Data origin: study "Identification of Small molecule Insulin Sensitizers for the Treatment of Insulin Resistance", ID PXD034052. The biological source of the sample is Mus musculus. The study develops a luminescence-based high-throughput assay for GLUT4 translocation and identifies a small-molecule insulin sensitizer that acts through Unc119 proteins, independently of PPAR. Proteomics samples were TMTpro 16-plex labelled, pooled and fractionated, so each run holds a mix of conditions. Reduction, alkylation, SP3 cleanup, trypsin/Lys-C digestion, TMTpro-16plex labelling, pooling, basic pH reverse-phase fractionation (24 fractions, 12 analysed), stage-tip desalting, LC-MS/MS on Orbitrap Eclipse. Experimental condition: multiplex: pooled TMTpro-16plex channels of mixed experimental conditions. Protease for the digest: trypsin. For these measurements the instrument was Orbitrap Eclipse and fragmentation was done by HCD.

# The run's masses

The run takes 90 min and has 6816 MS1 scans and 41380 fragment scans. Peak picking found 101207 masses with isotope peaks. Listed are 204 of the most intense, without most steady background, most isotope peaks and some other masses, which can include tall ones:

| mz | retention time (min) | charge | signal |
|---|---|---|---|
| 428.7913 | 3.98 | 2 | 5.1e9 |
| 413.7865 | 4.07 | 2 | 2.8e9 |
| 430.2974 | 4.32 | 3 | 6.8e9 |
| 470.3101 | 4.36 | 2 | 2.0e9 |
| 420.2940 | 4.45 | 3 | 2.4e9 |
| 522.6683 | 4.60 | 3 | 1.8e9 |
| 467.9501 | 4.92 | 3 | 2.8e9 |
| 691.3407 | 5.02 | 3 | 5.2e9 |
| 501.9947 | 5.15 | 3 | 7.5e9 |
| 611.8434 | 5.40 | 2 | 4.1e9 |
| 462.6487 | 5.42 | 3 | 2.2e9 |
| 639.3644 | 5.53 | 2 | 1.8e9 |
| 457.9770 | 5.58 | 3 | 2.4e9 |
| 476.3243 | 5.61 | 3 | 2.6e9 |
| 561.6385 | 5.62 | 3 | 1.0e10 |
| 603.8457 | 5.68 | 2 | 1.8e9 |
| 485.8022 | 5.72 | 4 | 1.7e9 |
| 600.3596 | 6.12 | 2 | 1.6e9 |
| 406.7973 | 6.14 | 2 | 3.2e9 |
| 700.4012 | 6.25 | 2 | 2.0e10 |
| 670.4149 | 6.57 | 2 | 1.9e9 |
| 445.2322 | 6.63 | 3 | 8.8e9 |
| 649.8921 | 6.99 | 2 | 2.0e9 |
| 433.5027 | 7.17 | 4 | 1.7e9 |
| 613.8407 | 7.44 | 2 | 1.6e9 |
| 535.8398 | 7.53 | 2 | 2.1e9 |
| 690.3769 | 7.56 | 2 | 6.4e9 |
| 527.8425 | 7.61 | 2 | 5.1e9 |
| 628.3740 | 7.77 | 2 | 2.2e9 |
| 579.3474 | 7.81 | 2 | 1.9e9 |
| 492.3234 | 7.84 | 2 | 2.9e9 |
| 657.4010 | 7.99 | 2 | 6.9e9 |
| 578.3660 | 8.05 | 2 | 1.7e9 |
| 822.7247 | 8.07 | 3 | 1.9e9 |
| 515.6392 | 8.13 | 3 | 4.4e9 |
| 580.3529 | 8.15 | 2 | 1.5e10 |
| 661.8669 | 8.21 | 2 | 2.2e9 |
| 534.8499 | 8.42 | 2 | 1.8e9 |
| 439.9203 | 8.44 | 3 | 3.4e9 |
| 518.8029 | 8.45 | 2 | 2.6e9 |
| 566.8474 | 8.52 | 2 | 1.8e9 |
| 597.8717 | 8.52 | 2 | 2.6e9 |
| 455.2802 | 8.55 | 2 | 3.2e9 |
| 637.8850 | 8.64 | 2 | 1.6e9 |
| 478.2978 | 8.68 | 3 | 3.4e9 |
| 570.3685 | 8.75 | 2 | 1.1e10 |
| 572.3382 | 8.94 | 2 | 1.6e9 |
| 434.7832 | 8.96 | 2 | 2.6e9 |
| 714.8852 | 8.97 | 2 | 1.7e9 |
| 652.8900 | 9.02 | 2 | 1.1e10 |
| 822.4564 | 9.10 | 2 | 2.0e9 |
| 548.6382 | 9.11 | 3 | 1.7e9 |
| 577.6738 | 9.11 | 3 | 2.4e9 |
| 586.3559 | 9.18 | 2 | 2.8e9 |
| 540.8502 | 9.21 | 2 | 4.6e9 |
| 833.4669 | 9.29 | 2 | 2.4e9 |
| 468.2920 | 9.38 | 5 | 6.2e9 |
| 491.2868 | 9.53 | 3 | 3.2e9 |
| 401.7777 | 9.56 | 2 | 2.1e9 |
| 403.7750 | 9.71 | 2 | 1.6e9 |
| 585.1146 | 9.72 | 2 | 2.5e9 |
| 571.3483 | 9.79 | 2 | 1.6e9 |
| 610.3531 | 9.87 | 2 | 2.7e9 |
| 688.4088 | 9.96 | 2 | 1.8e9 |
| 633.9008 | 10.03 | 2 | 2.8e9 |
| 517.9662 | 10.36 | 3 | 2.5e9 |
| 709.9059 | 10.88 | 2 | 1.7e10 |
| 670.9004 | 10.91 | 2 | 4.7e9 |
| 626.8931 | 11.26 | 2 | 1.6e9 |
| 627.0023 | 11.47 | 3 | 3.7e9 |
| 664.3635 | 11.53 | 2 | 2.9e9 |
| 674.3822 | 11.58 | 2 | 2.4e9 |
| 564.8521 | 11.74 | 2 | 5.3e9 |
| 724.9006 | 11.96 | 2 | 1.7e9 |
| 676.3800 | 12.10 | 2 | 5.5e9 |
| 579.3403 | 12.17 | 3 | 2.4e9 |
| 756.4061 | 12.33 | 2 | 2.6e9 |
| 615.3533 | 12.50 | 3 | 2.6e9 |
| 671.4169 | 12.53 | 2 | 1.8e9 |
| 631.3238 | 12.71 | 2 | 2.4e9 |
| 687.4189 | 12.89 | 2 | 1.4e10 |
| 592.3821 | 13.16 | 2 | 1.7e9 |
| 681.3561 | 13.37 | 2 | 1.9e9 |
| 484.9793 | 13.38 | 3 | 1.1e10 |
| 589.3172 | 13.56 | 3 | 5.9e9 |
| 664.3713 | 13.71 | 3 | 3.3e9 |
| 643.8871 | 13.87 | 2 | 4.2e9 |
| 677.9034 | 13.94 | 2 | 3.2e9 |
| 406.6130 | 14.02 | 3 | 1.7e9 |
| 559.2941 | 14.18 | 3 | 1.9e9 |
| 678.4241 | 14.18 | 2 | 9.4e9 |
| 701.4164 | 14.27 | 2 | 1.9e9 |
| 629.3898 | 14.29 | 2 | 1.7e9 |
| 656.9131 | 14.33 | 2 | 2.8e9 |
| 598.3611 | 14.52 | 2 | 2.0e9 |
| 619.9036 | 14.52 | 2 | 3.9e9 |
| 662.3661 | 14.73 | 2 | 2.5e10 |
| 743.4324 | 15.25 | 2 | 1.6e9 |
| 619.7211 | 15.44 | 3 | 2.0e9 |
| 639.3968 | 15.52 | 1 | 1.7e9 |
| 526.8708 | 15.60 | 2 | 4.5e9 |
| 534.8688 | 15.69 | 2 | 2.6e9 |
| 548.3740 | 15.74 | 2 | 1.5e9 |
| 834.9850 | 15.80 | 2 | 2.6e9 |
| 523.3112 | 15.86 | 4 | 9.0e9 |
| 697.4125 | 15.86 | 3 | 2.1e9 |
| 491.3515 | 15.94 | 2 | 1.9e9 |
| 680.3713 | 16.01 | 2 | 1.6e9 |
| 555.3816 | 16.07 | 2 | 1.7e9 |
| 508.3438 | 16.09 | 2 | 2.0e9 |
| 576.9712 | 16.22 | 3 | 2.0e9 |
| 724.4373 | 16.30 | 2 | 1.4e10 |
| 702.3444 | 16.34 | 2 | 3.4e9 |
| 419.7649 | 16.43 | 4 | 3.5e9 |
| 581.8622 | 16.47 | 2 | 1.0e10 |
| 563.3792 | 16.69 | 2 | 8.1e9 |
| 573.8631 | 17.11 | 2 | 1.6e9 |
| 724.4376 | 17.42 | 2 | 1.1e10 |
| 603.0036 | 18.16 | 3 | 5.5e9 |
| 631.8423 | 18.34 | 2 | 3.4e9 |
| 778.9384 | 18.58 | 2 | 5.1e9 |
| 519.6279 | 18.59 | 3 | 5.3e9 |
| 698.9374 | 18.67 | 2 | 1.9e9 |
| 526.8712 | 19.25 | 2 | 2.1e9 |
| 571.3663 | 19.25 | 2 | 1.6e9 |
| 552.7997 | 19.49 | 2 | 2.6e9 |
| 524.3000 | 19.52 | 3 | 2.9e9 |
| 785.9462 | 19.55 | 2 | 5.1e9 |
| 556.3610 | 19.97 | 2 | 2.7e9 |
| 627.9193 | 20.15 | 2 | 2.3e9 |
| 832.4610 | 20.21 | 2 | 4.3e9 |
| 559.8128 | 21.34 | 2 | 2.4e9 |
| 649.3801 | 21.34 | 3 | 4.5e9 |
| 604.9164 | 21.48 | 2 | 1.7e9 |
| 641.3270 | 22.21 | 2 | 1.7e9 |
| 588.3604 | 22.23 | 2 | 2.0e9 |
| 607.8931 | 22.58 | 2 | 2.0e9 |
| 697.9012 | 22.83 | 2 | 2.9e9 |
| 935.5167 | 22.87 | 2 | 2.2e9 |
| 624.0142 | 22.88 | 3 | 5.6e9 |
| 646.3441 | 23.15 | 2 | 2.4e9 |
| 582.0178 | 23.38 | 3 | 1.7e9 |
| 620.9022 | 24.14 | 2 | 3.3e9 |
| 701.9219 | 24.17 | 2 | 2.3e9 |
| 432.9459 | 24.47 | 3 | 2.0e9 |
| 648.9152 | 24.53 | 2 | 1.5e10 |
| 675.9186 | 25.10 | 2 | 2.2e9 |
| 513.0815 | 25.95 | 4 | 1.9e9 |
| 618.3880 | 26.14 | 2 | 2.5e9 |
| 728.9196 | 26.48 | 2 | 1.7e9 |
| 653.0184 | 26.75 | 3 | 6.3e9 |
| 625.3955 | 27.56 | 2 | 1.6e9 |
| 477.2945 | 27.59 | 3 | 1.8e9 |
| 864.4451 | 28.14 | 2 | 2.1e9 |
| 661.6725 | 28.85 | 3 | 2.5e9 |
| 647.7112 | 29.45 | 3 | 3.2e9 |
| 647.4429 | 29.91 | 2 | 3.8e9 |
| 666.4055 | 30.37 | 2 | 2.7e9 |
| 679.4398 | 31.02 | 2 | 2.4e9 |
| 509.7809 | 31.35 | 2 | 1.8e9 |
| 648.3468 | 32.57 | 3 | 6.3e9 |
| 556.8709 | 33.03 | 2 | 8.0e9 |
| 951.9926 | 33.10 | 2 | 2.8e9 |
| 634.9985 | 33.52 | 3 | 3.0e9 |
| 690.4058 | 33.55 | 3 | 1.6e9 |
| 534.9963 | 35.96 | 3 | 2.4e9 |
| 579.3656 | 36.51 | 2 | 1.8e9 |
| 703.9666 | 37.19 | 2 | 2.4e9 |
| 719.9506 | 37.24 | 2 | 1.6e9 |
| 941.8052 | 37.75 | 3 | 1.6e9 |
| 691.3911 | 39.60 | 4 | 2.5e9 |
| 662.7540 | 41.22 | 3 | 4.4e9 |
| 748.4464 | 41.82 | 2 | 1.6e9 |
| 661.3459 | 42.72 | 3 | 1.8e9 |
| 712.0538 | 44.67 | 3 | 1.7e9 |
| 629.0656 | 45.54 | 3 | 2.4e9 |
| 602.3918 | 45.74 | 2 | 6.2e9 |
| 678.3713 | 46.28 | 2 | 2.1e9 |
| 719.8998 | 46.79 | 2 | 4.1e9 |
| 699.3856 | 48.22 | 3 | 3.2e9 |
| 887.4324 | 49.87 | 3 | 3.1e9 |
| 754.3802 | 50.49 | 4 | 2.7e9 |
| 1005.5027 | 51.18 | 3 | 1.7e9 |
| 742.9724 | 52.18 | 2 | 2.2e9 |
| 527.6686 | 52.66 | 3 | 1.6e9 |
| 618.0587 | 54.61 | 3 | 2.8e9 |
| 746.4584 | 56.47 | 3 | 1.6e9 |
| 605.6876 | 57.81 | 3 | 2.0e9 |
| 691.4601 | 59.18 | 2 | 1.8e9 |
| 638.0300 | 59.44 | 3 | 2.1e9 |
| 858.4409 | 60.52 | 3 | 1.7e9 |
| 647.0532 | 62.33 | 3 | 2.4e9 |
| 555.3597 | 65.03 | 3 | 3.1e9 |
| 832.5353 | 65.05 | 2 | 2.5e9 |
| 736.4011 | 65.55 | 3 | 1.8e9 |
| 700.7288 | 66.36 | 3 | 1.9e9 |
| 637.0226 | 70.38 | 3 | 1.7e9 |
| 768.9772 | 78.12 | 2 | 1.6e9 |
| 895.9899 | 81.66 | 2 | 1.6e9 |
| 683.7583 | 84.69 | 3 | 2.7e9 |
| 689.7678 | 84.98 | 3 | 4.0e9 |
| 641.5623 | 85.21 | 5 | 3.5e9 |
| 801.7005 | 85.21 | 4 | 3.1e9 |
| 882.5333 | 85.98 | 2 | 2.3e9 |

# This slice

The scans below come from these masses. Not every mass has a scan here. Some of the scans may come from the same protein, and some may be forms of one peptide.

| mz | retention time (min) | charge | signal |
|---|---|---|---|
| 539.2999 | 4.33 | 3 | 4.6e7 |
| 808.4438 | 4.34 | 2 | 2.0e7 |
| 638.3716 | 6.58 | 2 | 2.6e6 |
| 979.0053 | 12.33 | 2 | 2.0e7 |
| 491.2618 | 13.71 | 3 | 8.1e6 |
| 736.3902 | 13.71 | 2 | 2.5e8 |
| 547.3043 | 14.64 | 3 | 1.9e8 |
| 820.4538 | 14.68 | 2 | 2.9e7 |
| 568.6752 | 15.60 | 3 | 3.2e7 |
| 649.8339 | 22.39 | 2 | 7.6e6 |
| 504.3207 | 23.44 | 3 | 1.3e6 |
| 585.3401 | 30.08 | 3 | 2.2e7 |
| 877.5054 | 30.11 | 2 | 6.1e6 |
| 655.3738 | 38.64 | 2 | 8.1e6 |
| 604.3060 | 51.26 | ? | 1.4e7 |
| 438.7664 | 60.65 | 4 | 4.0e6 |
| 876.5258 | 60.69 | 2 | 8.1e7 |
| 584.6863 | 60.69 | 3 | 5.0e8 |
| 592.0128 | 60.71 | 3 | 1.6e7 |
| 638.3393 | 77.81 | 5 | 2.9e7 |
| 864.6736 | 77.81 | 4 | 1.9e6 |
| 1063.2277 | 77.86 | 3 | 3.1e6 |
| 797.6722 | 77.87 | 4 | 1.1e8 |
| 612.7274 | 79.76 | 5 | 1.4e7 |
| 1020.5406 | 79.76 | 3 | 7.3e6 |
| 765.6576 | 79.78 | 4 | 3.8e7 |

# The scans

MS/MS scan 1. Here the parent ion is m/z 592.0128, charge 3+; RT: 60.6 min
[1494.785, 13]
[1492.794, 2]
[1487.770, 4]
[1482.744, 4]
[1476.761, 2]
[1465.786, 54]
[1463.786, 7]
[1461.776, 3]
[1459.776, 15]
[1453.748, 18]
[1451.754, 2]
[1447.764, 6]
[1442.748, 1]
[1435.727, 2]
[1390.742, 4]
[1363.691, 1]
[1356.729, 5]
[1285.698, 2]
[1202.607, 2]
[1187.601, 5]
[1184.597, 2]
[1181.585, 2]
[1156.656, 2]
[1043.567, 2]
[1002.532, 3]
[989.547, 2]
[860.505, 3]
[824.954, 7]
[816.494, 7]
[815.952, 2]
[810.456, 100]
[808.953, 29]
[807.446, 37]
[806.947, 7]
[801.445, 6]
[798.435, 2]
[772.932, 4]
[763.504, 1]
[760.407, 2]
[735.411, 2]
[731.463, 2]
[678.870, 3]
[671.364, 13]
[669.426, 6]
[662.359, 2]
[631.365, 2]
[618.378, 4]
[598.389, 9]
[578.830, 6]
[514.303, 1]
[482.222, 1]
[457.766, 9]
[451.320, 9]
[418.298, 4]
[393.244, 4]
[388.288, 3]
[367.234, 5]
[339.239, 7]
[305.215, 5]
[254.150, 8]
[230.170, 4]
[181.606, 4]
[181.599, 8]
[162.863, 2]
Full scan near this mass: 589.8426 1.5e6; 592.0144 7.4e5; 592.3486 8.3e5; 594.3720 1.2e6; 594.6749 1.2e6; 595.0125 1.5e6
First choice: [+304.2071]-LAELEEALQK[+304.2071] with a sodium ion in place of a proton (+21.982 Da); the site is not settled (confidence 40%)
Ions assigned:
cleaved tag: 305.215
b1: 418.298
y1: 451.320
y5(2+): 457.766
y7(2+): 578.830
b3: 618.378
y9(2+): 678.870
b4: 731.463
y4: 763.504
b5: 860.505
y6: 1043.567
y7: 1156.656
y8: 1285.698
y9: 1356.729

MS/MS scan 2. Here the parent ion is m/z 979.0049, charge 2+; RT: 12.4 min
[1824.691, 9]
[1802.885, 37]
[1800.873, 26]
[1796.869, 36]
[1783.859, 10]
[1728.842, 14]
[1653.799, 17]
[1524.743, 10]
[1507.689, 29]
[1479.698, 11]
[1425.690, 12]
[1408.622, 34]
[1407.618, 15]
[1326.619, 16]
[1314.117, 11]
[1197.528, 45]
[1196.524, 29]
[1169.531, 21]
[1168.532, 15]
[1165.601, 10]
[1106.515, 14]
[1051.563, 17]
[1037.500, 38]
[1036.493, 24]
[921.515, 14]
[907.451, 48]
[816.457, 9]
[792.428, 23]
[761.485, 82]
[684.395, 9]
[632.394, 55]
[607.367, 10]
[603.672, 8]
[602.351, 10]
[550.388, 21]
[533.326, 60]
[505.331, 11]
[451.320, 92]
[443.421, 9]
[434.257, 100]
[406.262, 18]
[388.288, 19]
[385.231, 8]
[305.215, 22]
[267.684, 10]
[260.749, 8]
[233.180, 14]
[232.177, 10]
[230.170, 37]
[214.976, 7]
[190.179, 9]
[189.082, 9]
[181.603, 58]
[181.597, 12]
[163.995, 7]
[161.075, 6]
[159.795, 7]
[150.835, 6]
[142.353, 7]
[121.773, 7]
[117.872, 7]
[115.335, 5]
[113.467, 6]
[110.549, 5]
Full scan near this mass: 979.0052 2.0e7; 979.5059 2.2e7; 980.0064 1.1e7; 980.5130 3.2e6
First choice: [+304.2071]-EVVC[+57.0215]DEC[+57.0215]PNVK[+304.2071] (confidence 99%)
Ions assigned:
cleaved tag: 305.215
a1: 406.262
b1: 434.257
y1: 451.320
a2: 505.331
b2: 533.326
y2: 550.388
b3: 632.394
y4: 761.485
b4: 792.428
b5: 907.451
y5: 921.515
b6: 1036.493
a7: 1168.532
a7 13C: 1169.531
b7: 1196.524
b9: 1407.618

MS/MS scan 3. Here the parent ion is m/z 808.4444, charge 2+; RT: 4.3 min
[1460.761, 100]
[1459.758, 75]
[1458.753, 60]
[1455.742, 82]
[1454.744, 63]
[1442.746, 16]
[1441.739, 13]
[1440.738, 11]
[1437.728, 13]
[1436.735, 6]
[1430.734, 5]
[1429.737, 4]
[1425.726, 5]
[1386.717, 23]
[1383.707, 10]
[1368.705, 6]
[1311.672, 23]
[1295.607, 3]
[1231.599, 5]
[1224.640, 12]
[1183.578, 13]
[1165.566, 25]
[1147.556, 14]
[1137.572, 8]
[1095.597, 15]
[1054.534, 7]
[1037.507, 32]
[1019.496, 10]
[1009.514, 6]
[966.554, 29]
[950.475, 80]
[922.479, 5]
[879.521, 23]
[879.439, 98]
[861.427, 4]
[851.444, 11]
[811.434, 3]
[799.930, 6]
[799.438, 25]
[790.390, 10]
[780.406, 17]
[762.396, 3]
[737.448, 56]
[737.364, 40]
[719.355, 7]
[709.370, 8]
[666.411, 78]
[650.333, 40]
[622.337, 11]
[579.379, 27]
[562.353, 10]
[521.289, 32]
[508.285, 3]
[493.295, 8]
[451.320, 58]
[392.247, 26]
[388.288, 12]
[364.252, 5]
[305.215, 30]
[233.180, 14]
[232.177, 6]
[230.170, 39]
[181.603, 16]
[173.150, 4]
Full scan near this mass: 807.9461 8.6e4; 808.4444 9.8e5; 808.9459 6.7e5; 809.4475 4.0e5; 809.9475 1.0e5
First choice: [+304.2071]-SEESAAASQK[+304.2071] (confidence 99%)
Ions assigned:
cleaved tag: 305.215
a1: 364.252
b1: 392.247
y1: 451.320
a2: 493.295
b2: 521.289
y2-17: 562.353
y2: 579.379
a3: 622.337
b3: 650.333
y3: 666.411
a4: 709.370
b4-18: 719.355
b4: 737.364
y4: 737.448
b5-18: 790.390
precursor-18(2+): 799.438
precursor-17(2+): 799.930
a6: 851.444
b6-18: 861.427
b6: 879.439
y6: 879.521
a7: 922.479
b7: 950.475
y7: 966.554
a8: 1009.514
b8-18: 1019.496
b8: 1037.507
y8: 1095.597
a9: 1137.572
b9-18: 1147.556
b9: 1165.566
y9: 1224.640

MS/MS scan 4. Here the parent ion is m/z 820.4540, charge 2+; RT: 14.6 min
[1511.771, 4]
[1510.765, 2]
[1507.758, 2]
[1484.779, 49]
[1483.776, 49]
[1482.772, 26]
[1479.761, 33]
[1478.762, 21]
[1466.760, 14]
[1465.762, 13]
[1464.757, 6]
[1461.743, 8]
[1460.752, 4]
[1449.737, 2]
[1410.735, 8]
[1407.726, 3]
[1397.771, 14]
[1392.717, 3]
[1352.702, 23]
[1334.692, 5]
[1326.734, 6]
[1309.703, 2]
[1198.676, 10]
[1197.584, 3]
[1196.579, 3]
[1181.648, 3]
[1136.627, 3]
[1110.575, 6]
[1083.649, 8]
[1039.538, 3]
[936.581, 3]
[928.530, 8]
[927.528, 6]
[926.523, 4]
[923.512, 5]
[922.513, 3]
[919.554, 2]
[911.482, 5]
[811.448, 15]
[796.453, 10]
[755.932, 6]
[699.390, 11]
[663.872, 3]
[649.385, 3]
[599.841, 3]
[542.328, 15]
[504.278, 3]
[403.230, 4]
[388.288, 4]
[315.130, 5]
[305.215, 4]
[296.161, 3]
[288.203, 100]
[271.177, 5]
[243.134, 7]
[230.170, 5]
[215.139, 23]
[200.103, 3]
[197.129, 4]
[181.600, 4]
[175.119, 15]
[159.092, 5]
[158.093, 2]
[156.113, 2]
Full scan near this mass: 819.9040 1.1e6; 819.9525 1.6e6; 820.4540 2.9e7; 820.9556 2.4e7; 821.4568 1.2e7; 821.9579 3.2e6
First choice: EIAQDFK[+304.2071]TDLR (confidence 99%)
Ions assigned:
y1-17: 158.093
y1: 175.119
internal AQ: 200.103
a2: 215.139
b2: 243.134
y2-17: 271.177
y2: 288.203
b3-18: 296.161
cleaved tag: 305.215
internal AQD: 315.130
y3: 403.230
y4: 504.278
y6(2+): 542.328
y7(2+): 599.841
internal K[+304.2071]TD: 649.385
y8(2+): 663.872
y9(2+): 699.390
y10(2+): 755.932
internal DFK[+304.2071]T: 796.453
precursor-18(2+): 811.448
y5-17: 919.554
y5: 936.581
y6: 1083.649
b7: 1136.627
y7-17: 1181.648
y7: 1198.676
y8-17: 1309.703
y8: 1326.734
b9-18: 1334.692
b9: 1352.702
y9: 1397.771

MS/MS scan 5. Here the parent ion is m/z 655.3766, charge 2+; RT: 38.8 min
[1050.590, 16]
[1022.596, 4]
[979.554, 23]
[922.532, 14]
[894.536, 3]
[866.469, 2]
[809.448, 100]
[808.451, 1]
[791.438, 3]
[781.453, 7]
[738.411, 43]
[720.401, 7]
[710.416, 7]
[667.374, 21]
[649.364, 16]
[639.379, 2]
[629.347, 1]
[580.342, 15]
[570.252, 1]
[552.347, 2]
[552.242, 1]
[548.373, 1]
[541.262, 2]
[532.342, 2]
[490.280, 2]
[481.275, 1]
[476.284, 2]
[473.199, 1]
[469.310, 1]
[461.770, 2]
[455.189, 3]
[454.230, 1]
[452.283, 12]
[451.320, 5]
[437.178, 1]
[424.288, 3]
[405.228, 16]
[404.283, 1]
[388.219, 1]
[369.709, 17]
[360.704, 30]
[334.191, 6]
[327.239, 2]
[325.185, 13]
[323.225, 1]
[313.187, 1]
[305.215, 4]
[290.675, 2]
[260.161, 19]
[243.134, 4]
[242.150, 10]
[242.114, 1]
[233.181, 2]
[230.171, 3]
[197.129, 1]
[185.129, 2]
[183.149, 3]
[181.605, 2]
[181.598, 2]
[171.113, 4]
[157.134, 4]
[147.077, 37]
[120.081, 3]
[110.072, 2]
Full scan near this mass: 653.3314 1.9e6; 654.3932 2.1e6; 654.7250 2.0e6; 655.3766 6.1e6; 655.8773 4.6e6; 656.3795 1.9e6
First choice: [+304.2071]-FQSAAIGALQ (confidence 99%)
Ions assigned:
immonium F: 120.081
y1: 147.077
internal AI-28: 157.134
internal IG: 171.113
internal AI: 185.129
y2-18: 242.150
y2-17: 243.134
y2: 260.161
cleaved tag: 305.215
y3-18: 313.187
y4: 388.219
a1: 424.288
b1: 452.283
a2: 552.347
b2: 580.342
a3: 639.379
b3-18: 649.364
b3: 667.374
a4: 710.416
b4-18: 720.401
b4: 738.411
a5: 781.453
b5-18: 791.438
b5: 809.448
a6: 894.536
b6: 922.532
b7: 979.554
a8: 1022.596
b8: 1050.590

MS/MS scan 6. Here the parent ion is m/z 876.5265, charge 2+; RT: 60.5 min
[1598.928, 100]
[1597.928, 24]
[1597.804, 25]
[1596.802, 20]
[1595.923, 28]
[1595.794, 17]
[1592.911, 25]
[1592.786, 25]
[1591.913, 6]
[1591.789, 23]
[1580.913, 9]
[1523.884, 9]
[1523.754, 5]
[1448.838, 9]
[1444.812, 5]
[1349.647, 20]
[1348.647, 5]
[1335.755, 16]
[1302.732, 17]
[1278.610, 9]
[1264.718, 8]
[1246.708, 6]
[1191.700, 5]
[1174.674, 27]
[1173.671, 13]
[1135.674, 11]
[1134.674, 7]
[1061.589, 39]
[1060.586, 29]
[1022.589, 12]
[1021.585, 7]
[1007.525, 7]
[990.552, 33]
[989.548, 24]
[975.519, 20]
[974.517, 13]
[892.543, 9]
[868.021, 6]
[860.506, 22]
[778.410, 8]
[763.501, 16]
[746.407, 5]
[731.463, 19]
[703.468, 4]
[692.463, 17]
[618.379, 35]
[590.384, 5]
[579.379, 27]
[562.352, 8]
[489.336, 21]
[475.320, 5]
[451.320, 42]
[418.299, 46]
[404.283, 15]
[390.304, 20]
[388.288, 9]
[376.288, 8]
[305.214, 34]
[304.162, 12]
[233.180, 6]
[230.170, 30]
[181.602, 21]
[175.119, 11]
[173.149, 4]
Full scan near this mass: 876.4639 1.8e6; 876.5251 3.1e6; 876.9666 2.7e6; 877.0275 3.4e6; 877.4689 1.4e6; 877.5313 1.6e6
First choice: [+304.2071]-LAELEEALQK[+304.2071] (confidence 99%)
Ions assigned:
cleaved tag: 305.214
a1: 390.304
b1: 418.299
y1: 451.320
b2: 489.336
y2-17: 562.352
y2: 579.379
a3: 590.384
b3: 618.379
y3: 692.463
a4: 703.468
b4: 731.463
y4: 763.501
b5: 860.506
y5: 892.543
b6: 989.548
y6: 1021.585
b7: 1060.586
y7: 1134.674
b8: 1173.671

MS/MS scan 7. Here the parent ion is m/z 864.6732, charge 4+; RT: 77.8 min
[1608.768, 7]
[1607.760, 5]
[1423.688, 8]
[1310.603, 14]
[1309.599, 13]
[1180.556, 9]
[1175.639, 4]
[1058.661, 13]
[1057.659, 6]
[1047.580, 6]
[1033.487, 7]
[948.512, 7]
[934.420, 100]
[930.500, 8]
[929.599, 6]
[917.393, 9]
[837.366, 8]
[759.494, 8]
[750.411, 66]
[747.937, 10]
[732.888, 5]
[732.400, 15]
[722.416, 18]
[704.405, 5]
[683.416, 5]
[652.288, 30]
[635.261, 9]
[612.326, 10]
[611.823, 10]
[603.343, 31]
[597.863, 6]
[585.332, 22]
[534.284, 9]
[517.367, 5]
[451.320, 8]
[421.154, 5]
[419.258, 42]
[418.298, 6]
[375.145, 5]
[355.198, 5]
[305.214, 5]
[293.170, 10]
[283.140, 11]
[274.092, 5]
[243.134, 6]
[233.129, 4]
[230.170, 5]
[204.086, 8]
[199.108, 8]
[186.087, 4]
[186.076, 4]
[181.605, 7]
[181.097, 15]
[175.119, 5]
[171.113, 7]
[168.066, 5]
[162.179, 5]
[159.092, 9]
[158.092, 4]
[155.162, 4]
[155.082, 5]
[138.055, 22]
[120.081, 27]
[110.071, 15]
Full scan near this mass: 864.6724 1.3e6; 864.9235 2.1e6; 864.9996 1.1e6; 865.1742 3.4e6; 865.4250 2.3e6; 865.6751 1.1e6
First choice: [+304.2071]-NPSFPTVGAGSEDWVNAIEFVPGQPYC[+57.0215]GR (confidence 99%)
Ions assigned:
immonium F: 120.081
internal PG: 155.082
y1-17: 158.092
immonium W: 159.092
internal PT-28: 171.113
y1: 175.119
internal PT-18: 181.097
internal NA: 186.087
internal PT: 199.108
internal IE: 243.134
internal PGQ: 283.140
cleaved tag: 305.214
internal PTVG: 355.198
y3-17: 375.145
b1: 419.258
internal PYC[+57.0215]: 421.154
b3-18: 585.332
b3: 603.343
y5-17: 635.261
y5: 652.288
a4: 722.416
b4-18: 732.400
b4: 750.411
y7: 837.366
y8-17: 917.393
b6-18: 930.500
y8: 934.420
b6: 948.512
y9: 1033.487
b7: 1047.580
b9: 1175.639
y10: 1180.556
y11: 1309.599
y11 13C: 1310.603
y14: 1607.760
y14 13C: 1608.768

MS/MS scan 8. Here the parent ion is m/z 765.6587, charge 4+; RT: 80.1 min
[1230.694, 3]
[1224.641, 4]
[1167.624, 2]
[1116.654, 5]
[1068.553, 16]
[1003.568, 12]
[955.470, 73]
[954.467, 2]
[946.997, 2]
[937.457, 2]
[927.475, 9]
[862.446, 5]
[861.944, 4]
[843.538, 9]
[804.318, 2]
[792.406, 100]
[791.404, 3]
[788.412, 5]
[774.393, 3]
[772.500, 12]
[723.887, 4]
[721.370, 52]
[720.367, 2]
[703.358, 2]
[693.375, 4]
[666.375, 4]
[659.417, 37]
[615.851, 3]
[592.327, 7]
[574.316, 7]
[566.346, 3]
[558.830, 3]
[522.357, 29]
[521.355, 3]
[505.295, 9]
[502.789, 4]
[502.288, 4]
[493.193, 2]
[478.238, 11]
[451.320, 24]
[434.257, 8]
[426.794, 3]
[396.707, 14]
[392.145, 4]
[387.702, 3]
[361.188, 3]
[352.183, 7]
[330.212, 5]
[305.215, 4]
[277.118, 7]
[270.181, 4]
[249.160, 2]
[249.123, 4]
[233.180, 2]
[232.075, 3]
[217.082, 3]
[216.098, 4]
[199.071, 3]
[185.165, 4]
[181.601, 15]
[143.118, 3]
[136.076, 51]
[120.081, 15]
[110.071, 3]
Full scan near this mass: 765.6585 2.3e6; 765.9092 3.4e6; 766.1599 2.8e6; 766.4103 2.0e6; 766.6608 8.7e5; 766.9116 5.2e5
First choice: [+304.2071]-EASEAYLVGLFEDTNLC[+57.0215]AIHAK[+304.2071] (confidence 99%)
Ions assigned:
immonium H: 110.071
immonium F: 120.081
immonium Y: 136.076
internal SE-18: 199.071
internal TN: 216.098
internal SE: 217.082
internal C[+57.0215]A: 232.075
internal FE-28: 249.123
internal LVG: 270.181
internal FE: 277.118
cleaved tag: 305.215
y3(2+): 330.212
internal FED: 392.145
b1: 434.257
y1: 451.320
internal FEDT: 493.193
y6(2+): 502.288
y6(2+) 13C: 502.789
b2: 505.295
y2: 522.357
y7(2+): 558.830
b3-18: 574.316
b3: 592.327
y8(2+): 615.851
y3: 659.417
y9(2+): 666.375
a4: 693.375
b4-18: 703.358
b4: 721.370
y10(2+): 723.887
y4: 772.500
b5-18: 774.393
y11(2+): 788.412
b5: 792.406
y5: 843.538
y12(2+): 861.944
y12(2+) 13C: 862.446
a6: 927.475
b6-18: 937.457
y14(2+): 946.997
b6: 955.470
y6: 1003.568
b7: 1068.553
y7: 1116.654
b8: 1167.624
b9: 1224.641
y8: 1230.694

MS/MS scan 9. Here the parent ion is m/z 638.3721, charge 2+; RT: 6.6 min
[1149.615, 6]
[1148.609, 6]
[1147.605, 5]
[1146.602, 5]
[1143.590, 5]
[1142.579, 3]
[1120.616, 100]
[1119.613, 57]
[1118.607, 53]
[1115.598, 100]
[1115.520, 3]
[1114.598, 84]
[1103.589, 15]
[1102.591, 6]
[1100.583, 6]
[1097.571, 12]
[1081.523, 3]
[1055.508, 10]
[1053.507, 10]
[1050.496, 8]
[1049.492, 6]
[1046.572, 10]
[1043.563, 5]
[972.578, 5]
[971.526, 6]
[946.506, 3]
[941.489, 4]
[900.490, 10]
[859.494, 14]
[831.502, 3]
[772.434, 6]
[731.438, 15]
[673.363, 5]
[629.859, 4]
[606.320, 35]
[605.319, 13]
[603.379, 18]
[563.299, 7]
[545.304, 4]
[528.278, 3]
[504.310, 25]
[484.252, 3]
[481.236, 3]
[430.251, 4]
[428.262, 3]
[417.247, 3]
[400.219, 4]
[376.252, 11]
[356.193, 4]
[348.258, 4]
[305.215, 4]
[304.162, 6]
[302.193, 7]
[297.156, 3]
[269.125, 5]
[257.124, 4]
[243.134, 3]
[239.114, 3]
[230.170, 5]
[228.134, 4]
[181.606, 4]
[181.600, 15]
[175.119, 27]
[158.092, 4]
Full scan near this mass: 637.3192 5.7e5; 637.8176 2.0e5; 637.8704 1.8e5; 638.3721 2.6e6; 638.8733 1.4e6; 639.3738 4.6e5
First choice: [+304.2071]-AQVQQLER (confidence 99%)
Ions assigned:
y1-17: 158.092
y1: 175.119
y2: 304.162
cleaved tag: 305.215
a1: 348.258
internal QVQ: 356.193
b1: 376.252
y3-17: 400.219
y3: 417.247
internal QVQQ: 484.252
b2: 504.310
y4-17: 528.278
y4: 545.304
b3: 603.379
precursor-17(2+): 629.859
y5: 673.363
b4: 731.438
y6: 772.434
a5: 831.502
b5: 859.494
y7: 900.490
b6: 972.578

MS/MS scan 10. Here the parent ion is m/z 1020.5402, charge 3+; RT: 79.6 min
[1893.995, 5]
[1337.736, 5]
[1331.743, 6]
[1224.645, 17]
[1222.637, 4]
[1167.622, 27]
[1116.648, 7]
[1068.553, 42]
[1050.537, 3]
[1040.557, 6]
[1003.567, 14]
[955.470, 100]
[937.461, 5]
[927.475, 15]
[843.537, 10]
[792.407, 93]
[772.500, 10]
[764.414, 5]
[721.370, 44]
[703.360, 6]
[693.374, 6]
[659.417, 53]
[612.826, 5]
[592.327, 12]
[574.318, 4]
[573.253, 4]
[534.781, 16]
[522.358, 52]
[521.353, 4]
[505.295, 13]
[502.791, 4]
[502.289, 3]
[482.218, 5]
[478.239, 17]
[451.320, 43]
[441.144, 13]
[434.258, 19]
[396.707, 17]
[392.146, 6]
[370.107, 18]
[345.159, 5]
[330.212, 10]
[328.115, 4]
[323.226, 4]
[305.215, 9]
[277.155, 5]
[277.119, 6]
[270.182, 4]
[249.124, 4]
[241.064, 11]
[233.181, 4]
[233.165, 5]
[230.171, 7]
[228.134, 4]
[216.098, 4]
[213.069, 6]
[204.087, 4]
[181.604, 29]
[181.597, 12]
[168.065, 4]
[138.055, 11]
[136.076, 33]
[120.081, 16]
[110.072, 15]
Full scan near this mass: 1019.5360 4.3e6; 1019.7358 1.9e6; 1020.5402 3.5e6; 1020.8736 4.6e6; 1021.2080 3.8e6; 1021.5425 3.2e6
Same neutral mass as scan 8, at another charge and at about the same time. Shared peaks include that scan's y2, y3, y3(2+), y4, y5, y6, y6(2+) and y7.
First choice: [+304.2071]-EASEAYLVGLFEDTNLC[+57.0215]AIHAK[+304.2071] (confidence 99%)
Ions assigned:
immonium H: 110.072
immonium F: 120.081
immonium Y: 136.076
internal TN: 216.098
internal NL: 228.134
internal FE-28: 249.124
internal LVG: 270.182
internal FE: 277.119
internal YL: 277.155
cleaved tag: 305.215
y3(2+): 330.212
internal LC[+57.0215]A: 345.159
internal FED: 392.146
b1: 434.258
y1: 451.320
internal C[+57.0215]AIH: 482.218
y6(2+): 502.289
y6(2+) 13C: 502.791
b2: 505.295
y2: 522.358
b3-18: 574.318
b3: 592.327
y3: 659.417
a4: 693.374
b4-18: 703.360
b4: 721.370
a5: 764.414
y4: 772.500
b5: 792.407
y5: 843.537
a6: 927.475
b6-18: 937.461
b6: 955.470
y6: 1003.567
a7: 1040.557
b7-18: 1050.537
b7: 1068.553
y7: 1116.648
b8: 1167.622
b9: 1224.645
y9: 1331.743
b10: 1337.736

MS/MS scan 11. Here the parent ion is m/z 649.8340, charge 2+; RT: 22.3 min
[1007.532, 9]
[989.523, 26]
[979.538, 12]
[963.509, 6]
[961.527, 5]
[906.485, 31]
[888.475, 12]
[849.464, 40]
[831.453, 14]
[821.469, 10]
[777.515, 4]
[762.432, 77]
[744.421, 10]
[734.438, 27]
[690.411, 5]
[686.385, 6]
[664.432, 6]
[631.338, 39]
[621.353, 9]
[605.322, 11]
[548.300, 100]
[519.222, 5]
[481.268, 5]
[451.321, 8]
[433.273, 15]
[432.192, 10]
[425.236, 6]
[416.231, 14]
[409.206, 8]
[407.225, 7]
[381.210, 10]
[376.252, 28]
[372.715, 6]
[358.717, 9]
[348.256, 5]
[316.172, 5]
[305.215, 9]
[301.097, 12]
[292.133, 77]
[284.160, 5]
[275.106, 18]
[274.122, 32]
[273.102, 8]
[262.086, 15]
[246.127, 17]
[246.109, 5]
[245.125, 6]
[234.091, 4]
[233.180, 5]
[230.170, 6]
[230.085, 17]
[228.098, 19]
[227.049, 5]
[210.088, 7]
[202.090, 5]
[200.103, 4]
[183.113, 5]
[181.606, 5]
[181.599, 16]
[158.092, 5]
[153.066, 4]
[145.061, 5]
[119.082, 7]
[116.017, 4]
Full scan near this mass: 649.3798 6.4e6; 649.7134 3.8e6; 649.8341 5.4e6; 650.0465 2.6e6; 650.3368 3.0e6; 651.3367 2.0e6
First choice: [+304.2071]-AGDTLSGTC[+57.0215]L (confidence 99%)
Ions assigned:
internal SG: 145.061
internal SGT-18: 228.098
internal TC[+57.0215]-28: 234.091
internal SGT: 246.109
internal TC[+57.0215]: 262.086
y2-18: 274.122
y2: 292.133
cleaved tag: 305.215
a1: 348.256
b1: 376.252
y4-18: 432.192
b2: 433.273
y5-18: 519.222
b3: 548.300
b4-18: 631.338
a5: 734.438
b5-18: 744.421
b5: 762.432
a6: 821.469
b6-18: 831.453
b6: 849.464
b7-18: 888.475
b7: 906.485
a8: 979.538
b8-18: 989.523
b8: 1007.532

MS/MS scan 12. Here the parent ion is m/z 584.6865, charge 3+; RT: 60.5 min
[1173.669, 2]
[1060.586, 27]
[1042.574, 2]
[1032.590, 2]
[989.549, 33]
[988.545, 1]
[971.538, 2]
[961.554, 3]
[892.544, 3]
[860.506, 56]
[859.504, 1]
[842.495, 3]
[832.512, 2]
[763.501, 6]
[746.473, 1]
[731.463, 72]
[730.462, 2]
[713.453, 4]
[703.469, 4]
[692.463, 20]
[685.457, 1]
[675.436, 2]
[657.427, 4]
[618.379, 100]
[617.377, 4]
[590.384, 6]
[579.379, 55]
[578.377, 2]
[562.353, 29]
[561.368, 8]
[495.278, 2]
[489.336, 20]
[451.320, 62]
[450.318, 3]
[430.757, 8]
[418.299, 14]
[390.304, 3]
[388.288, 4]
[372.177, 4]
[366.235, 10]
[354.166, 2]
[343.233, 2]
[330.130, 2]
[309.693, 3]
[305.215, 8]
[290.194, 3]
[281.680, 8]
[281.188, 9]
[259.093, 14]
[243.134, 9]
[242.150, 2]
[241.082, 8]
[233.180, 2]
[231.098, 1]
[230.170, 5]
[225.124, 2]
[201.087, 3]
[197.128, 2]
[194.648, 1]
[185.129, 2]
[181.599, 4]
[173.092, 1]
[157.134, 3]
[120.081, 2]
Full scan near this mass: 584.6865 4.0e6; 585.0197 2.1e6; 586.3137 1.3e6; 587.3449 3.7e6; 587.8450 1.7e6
Same neutral mass as scan 6, in a different charge state and at about the same time. The peaks in common include scan 6's b6, b7, b8, y1, y2, y3, y4 and y5.
First choice: [+304.2071]-LAELEEALQK[+304.2071] (confidence 99%)
Ions assigned:
internal AL-28: 157.134
internal AE-28: 173.092
internal AL: 185.129
internal AE: 201.087
internal EL-18: 225.124
internal EE-28: 231.098
internal EE-18: 241.082
internal LQ: 242.150
internal EL: 243.134
internal EE: 259.093
y2-17(2+): 281.680
y2(2+): 290.194
cleaved tag: 305.215
internal EEA: 330.130
internal ELE-18: 354.166
internal ELE: 372.177
a1: 390.304
b1: 418.299
y1: 451.320
b2: 489.336
y2-18: 561.368
y2-17: 562.353
y2: 579.379
a3: 590.384
b3: 618.379
y3-17: 675.436
y3: 692.463
a4: 703.469
b4-18: 713.453
b4: 731.463
y4-17: 746.473
y4: 763.501
a5: 832.512
b5-18: 842.495
b5: 860.506
y5: 892.544
a6: 961.554
b6-18: 971.538
b6: 989.549
a7: 1032.590
b7-18: 1042.574
b7: 1060.586
b8: 1173.669

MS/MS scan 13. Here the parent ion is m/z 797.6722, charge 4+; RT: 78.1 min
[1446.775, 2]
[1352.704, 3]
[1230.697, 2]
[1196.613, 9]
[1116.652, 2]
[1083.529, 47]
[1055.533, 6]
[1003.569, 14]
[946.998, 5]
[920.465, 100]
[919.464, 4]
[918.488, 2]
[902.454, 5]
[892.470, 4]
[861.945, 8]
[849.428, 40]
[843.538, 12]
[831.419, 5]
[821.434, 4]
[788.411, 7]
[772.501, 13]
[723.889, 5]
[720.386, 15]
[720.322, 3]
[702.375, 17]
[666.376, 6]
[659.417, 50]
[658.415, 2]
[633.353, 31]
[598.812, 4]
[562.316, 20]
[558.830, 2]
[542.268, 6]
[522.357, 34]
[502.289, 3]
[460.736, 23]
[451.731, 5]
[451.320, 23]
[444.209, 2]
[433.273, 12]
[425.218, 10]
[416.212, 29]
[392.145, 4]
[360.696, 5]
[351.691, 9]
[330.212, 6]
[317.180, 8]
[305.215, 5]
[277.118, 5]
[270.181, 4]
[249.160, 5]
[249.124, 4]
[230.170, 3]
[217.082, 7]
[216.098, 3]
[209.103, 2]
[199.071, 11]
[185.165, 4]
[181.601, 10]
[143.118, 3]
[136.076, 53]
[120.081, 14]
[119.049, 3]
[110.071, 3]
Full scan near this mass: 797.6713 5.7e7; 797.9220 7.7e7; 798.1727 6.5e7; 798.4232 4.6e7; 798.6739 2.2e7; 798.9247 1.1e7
Against scan 8, this peptide measures about 128.05 Da heavier. Recurring here: scan 8's y7, y7(2+), y8, y9(2+), y10(2+), y11(2+), y12(2+) and y14(2+). Moved by the same mass: that scan's b1 to 562.316 (b2 here), b2 to 633.353 (b3 here), b3 to 720.386 (b4 here), b4 to 849.428 (b5 here), b5 to 920.465 (b6 here).
First choice: [+304.2071]-QEASEAYLVGLFEDTNLC[+57.0215]AIHAK[+304.2071] (confidence 99%)
Ions assigned:
immonium H: 110.071
immonium F: 120.081
immonium Y: 136.076
internal SE-18: 199.071
internal HA: 209.103
internal TN: 216.098
internal SE: 217.082
internal FE-28: 249.124
internal LVG: 270.181
internal FE: 277.118
cleaved tag: 305.215
y3(2+): 330.212
internal FED: 392.145
b1: 433.273
internal DTNL: 444.209
y1: 451.320
y6(2+): 502.289
y2: 522.357
y7(2+): 558.830
b2: 562.316
b3: 633.353
y3: 659.417
y9(2+): 666.376
b4: 720.386
y10(2+): 723.889
y4: 772.501
y11(2+): 788.411
a5: 821.434
b5-18: 831.419
y5: 843.538
b5: 849.428
y12(2+): 861.945
a6: 892.470
b6-18: 902.454
y13(2+): 918.488
b6: 920.465
y14(2+): 946.998
y6: 1003.569
a7: 1055.533
b7: 1083.529
y7: 1116.652
b8: 1196.613
y8: 1230.697
b10: 1352.704
y10: 1446.775

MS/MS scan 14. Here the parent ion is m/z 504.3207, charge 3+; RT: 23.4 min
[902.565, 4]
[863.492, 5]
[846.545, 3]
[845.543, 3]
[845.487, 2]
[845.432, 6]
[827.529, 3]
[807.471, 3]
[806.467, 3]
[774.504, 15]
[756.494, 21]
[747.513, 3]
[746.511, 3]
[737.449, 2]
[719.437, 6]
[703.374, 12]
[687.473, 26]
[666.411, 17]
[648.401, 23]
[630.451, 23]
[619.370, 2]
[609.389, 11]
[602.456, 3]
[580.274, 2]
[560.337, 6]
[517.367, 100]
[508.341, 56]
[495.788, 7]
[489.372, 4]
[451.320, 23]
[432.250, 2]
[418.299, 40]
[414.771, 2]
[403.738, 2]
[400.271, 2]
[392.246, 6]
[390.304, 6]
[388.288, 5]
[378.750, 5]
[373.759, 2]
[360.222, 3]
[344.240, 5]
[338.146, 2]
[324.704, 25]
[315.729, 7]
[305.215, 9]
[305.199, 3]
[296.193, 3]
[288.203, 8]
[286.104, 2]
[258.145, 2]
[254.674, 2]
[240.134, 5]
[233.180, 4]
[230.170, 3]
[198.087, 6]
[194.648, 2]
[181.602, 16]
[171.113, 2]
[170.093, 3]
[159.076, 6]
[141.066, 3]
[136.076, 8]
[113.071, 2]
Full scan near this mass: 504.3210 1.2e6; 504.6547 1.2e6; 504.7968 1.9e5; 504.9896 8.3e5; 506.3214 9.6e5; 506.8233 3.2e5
First choice: [+304.2071]-LVIGSAGTGK[+304.2071] (confidence 99%)
Ions assigned:
internal SA-18: 141.066
internal SA: 159.076
internal IG: 171.113
internal IGS-18: 240.134
y2(2+): 254.674
internal IGS: 258.145
y3-18(2+): 296.193
y3(2+): 305.199
cleaved tag: 305.215
y4-18(2+): 324.704
y5-18(2+): 360.222
a1: 390.304
y6-18(2+): 403.738
b1: 418.299
y7-18(2+): 432.250
y1: 451.320
a2: 489.372
y2: 508.341
b2: 517.367
a3: 602.456
y3: 609.389
b3: 630.451
y4-18: 648.401
y4: 666.411
b4: 687.473
y5-18: 719.437
y5: 737.449
a5: 746.511
b5-18: 756.494
b5: 774.504
y6-18: 806.467
b6-18: 827.529
b6: 845.543
y7-18: 863.492
b7: 902.565

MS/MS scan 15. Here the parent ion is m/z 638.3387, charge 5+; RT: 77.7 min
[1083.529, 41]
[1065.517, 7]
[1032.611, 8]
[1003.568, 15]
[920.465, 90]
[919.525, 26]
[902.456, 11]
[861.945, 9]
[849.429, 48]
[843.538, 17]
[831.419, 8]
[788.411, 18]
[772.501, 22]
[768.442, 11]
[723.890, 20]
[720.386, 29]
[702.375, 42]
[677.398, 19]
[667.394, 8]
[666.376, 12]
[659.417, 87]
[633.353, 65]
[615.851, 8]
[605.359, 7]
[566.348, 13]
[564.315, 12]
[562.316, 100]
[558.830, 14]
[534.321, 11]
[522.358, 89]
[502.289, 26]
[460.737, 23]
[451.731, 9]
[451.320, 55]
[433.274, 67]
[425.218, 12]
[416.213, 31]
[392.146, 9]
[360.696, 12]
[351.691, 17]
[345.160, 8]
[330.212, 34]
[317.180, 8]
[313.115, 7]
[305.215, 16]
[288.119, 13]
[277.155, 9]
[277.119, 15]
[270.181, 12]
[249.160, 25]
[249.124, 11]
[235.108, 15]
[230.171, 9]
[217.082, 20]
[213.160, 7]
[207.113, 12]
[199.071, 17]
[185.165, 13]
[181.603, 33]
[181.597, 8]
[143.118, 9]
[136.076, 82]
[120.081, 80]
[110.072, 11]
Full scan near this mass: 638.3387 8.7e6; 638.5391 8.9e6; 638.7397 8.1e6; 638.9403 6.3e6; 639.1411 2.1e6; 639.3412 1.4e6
The same neutral mass as scan 13, at another charge and at about the same time. Shared peaks include that scan's y5, y6, y6(2+), y7(2+), y9(2+), y10(2+), y11(2+) and y12(2+).
First choice: [+304.2071]-QEASEAYLVGLFEDTNLC[+57.0215]AIHAK[+304.2071] (confidence 99%)
Ions assigned:
immonium H: 110.072
immonium F: 120.081
immonium Y: 136.076
internal LV-28: 185.165
internal SE-18: 199.071
internal AY-28: 207.113
internal LV: 213.160
internal SE: 217.082
internal AY: 235.108
internal FE-28: 249.124
internal YL-28: 249.160
internal LVG: 270.181
internal FE: 277.119
internal YL: 277.155
internal EAS: 288.119
cleaved tag: 305.215
y3(2+): 330.212
internal LC[+57.0215]A: 345.160
internal FED: 392.146
b1: 433.274
y1: 451.320
y6(2+): 502.289
y2: 522.358
a2: 534.321
y7(2+): 558.830
b2: 562.316
a3: 605.359
y8(2+): 615.851
b3: 633.353
y3: 659.417
y9(2+): 666.376
b4: 720.386
y10(2+): 723.890
y4: 772.501
y11(2+): 788.411
b5-18: 831.419
y5: 843.538
b5: 849.429
y12(2+): 861.945
b6-18: 902.456
b6: 920.465
y6: 1003.568
b7-18: 1065.517
b7: 1083.529

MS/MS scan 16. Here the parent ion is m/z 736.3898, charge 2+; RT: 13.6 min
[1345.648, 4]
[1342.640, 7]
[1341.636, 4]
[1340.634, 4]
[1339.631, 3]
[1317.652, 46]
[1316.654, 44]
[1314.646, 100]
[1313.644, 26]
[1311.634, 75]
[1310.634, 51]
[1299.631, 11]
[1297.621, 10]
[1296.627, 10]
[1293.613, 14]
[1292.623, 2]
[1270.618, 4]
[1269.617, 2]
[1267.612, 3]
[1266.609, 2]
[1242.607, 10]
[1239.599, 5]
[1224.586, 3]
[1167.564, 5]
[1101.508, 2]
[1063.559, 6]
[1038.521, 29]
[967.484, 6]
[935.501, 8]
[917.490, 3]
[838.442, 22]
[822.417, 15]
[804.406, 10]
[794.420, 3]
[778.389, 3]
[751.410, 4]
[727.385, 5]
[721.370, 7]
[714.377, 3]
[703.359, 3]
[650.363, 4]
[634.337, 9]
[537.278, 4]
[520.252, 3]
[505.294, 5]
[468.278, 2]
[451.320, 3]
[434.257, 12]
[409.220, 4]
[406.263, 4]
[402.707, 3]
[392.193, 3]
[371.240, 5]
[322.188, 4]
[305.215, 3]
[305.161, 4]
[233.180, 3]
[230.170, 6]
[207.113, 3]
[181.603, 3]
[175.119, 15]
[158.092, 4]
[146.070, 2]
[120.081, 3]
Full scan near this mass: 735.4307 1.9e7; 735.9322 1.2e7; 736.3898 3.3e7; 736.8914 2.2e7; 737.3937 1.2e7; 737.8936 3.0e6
First choice: [+304.2071]-EAESTLQSFR (confidence 99%)
Ions assigned:
immonium F: 120.081
y1-17: 158.092
y1: 175.119
y2-17: 305.161
cleaved tag: 305.215
y2: 322.188
y3-17: 392.193
a1: 406.263
y3: 409.220
b1: 434.257
b2: 505.294
y4-17: 520.252
y4: 537.278
b3: 634.337
y5: 650.363
b4-18: 703.359
b4: 721.370
precursor-18(2+): 727.385
y6: 751.410
a5: 794.420
b5-18: 804.406
b5: 822.417
y7: 838.442
b6-18: 917.490
b6: 935.501
y8: 967.484
y9: 1038.521
b7: 1063.559

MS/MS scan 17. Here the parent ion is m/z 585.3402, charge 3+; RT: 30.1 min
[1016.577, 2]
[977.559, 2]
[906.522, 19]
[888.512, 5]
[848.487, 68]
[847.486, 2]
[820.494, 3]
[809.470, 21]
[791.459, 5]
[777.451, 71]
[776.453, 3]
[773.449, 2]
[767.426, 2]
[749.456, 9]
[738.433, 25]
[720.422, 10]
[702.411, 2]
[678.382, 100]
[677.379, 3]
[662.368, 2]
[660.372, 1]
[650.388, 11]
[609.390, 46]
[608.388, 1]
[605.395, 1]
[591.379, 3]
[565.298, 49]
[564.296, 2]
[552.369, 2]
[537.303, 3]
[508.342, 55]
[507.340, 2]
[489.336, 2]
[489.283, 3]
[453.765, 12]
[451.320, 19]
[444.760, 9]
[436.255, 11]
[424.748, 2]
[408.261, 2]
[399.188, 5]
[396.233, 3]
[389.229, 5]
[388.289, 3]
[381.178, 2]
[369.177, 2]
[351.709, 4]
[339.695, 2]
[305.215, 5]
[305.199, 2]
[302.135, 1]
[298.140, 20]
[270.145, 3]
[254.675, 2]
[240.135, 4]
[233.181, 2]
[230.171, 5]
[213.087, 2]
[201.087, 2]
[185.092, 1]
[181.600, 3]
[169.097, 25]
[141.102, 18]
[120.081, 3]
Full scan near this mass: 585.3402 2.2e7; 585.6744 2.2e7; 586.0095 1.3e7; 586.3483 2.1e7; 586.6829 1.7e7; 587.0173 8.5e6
First choice: [+304.2071]-MELVAPAETGK[+304.2071] (confidence 99%)
Ions assigned:
internal AP-28: 141.102
internal AP: 169.097
internal AE: 201.087
internal APA: 240.135
y2(2+): 254.675
internal PAE: 298.140
internal AET: 302.135
y3(2+): 305.199
cleaved tag: 305.215
internal APAE: 369.177
y5-18(2+): 396.233
internal PAET: 399.188
a1: 408.261
b1: 436.255
y6-18(2+): 444.760
y1: 451.320
y6(2+): 453.765
y7(2+): 489.283
y2: 508.342
a2: 537.303
b2: 565.298
y3-18: 591.379
y3: 609.390
a3: 650.388
b3-18: 660.372
b3: 678.382
y4-18: 720.422
y4: 738.433
a4: 749.456
b4: 777.451
y5-18: 791.459
y5: 809.470
a5: 820.494
b5: 848.487
y6-18: 888.512
y6: 906.522
y7: 977.559
b7: 1016.577

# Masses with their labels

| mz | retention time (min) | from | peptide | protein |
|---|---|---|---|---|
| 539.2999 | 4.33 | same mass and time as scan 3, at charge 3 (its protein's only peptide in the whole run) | [+304.2071]-SEESAAASQK[+304.2071] | Tulp3 (rests on one peptide) |
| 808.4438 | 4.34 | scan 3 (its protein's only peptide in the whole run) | [+304.2071]-SEESAAASQK[+304.2071] | Tulp3 (rests on one peptide) |
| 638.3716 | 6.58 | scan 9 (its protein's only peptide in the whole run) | [+304.2071]-AQVQQLER | Golga4 (rests on one peptide) |
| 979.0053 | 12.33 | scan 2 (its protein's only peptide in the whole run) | [+304.2071]-EVVC[+57.0215]DEC[+57.0215]PNVK[+304.2071] | Dnajb11 (rests on one peptide) |
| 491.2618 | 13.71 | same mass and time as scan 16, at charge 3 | [+304.2071]-EAESTLQSFR | Vim |
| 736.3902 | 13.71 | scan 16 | [+304.2071]-EAESTLQSFR | Vim |
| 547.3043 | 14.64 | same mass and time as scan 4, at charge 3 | EIAQDFK[+304.2071]TDLR | H3-3a (or a close relative) |
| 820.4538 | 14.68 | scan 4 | EIAQDFK[+304.2071]TDLR | H3-3a (or a close relative) |
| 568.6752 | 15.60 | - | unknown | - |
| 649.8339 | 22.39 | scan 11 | [+304.2071]-AGDTLSGTC[+57.0215]L | Carm1 |
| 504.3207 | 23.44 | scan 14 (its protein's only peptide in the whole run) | [+304.2071]-LVIGSAGTGK[+304.2071] | Rab4b (rests on one peptide) |
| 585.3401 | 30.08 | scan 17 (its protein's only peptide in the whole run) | [+304.2071]-MELVAPAETGK[+304.2071] | Tsc22d4 (rests on one peptide) |
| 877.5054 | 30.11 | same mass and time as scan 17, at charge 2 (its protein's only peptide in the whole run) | [+304.2071]-MELVAPAETGK[+304.2071] | Tsc22d4 (rests on one peptide) |
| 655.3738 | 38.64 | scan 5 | [+304.2071]-FQSAAIGALQ | H3-3a (or a close relative) |
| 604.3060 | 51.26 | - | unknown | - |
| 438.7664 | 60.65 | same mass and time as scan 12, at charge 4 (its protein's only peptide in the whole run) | [+304.2071]-LAELEEALQK[+304.2071] | KRT5 of Homo sapiens (or a close relative), a contaminant (rests on one peptide) |
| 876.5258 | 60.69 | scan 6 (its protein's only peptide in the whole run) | [+304.2071]-LAELEEALQK[+304.2071] | KRT5 of Homo sapiens (or a close relative), a contaminant (rests on one peptide) |
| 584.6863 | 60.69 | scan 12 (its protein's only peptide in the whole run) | [+304.2071]-LAELEEALQK[+304.2071] | KRT5 of Homo sapiens (or a close relative), a contaminant (rests on one peptide) |
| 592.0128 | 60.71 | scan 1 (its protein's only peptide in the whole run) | [+304.2071]-LAELEEALQK[+304.2071] with a sodium ion in place of a proton (+21.982 Da); the site is not settled (only a guess) | KRT5 of Homo sapiens (or a close relative), a contaminant, if the peptide is right (rests on one peptide) |
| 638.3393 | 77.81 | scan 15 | [+304.2071]-QEASEAYLVGLFEDTNLC[+57.0215]AIHAK[+304.2071] | H3-3a (or a close relative) |
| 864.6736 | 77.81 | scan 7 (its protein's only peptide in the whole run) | [+304.2071]-NPSFPTVGAGSEDWVNAIEFVPGQPYC[+57.0215]GR | Mkrn1 (rests on one peptide) |
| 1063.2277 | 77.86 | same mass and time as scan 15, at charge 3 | [+304.2071]-QEASEAYLVGLFEDTNLC[+57.0215]AIHAK[+304.2071] | H3-3a (or a close relative) |
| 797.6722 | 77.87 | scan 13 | [+304.2071]-QEASEAYLVGLFEDTNLC[+57.0215]AIHAK[+304.2071] | H3-3a (or a close relative) |
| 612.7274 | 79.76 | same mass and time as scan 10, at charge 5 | [+304.2071]-EASEAYLVGLFEDTNLC[+57.0215]AIHAK[+304.2071] | H3-3a (or a close relative) |
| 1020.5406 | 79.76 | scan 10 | [+304.2071]-EASEAYLVGLFEDTNLC[+57.0215]AIHAK[+304.2071] | H3-3a (or a close relative) |
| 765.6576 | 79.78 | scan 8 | [+304.2071]-EASEAYLVGLFEDTNLC[+57.0215]AIHAK[+304.2071] | H3-3a (or a close relative) |

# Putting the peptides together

- Scans 4, 5, 8, 10, 13 and 15: 4 peptides of Histone H3.3 (H3-3a, P84244). These scans cover residues 74-116 of its 136 residues. Each could also come from a close relative.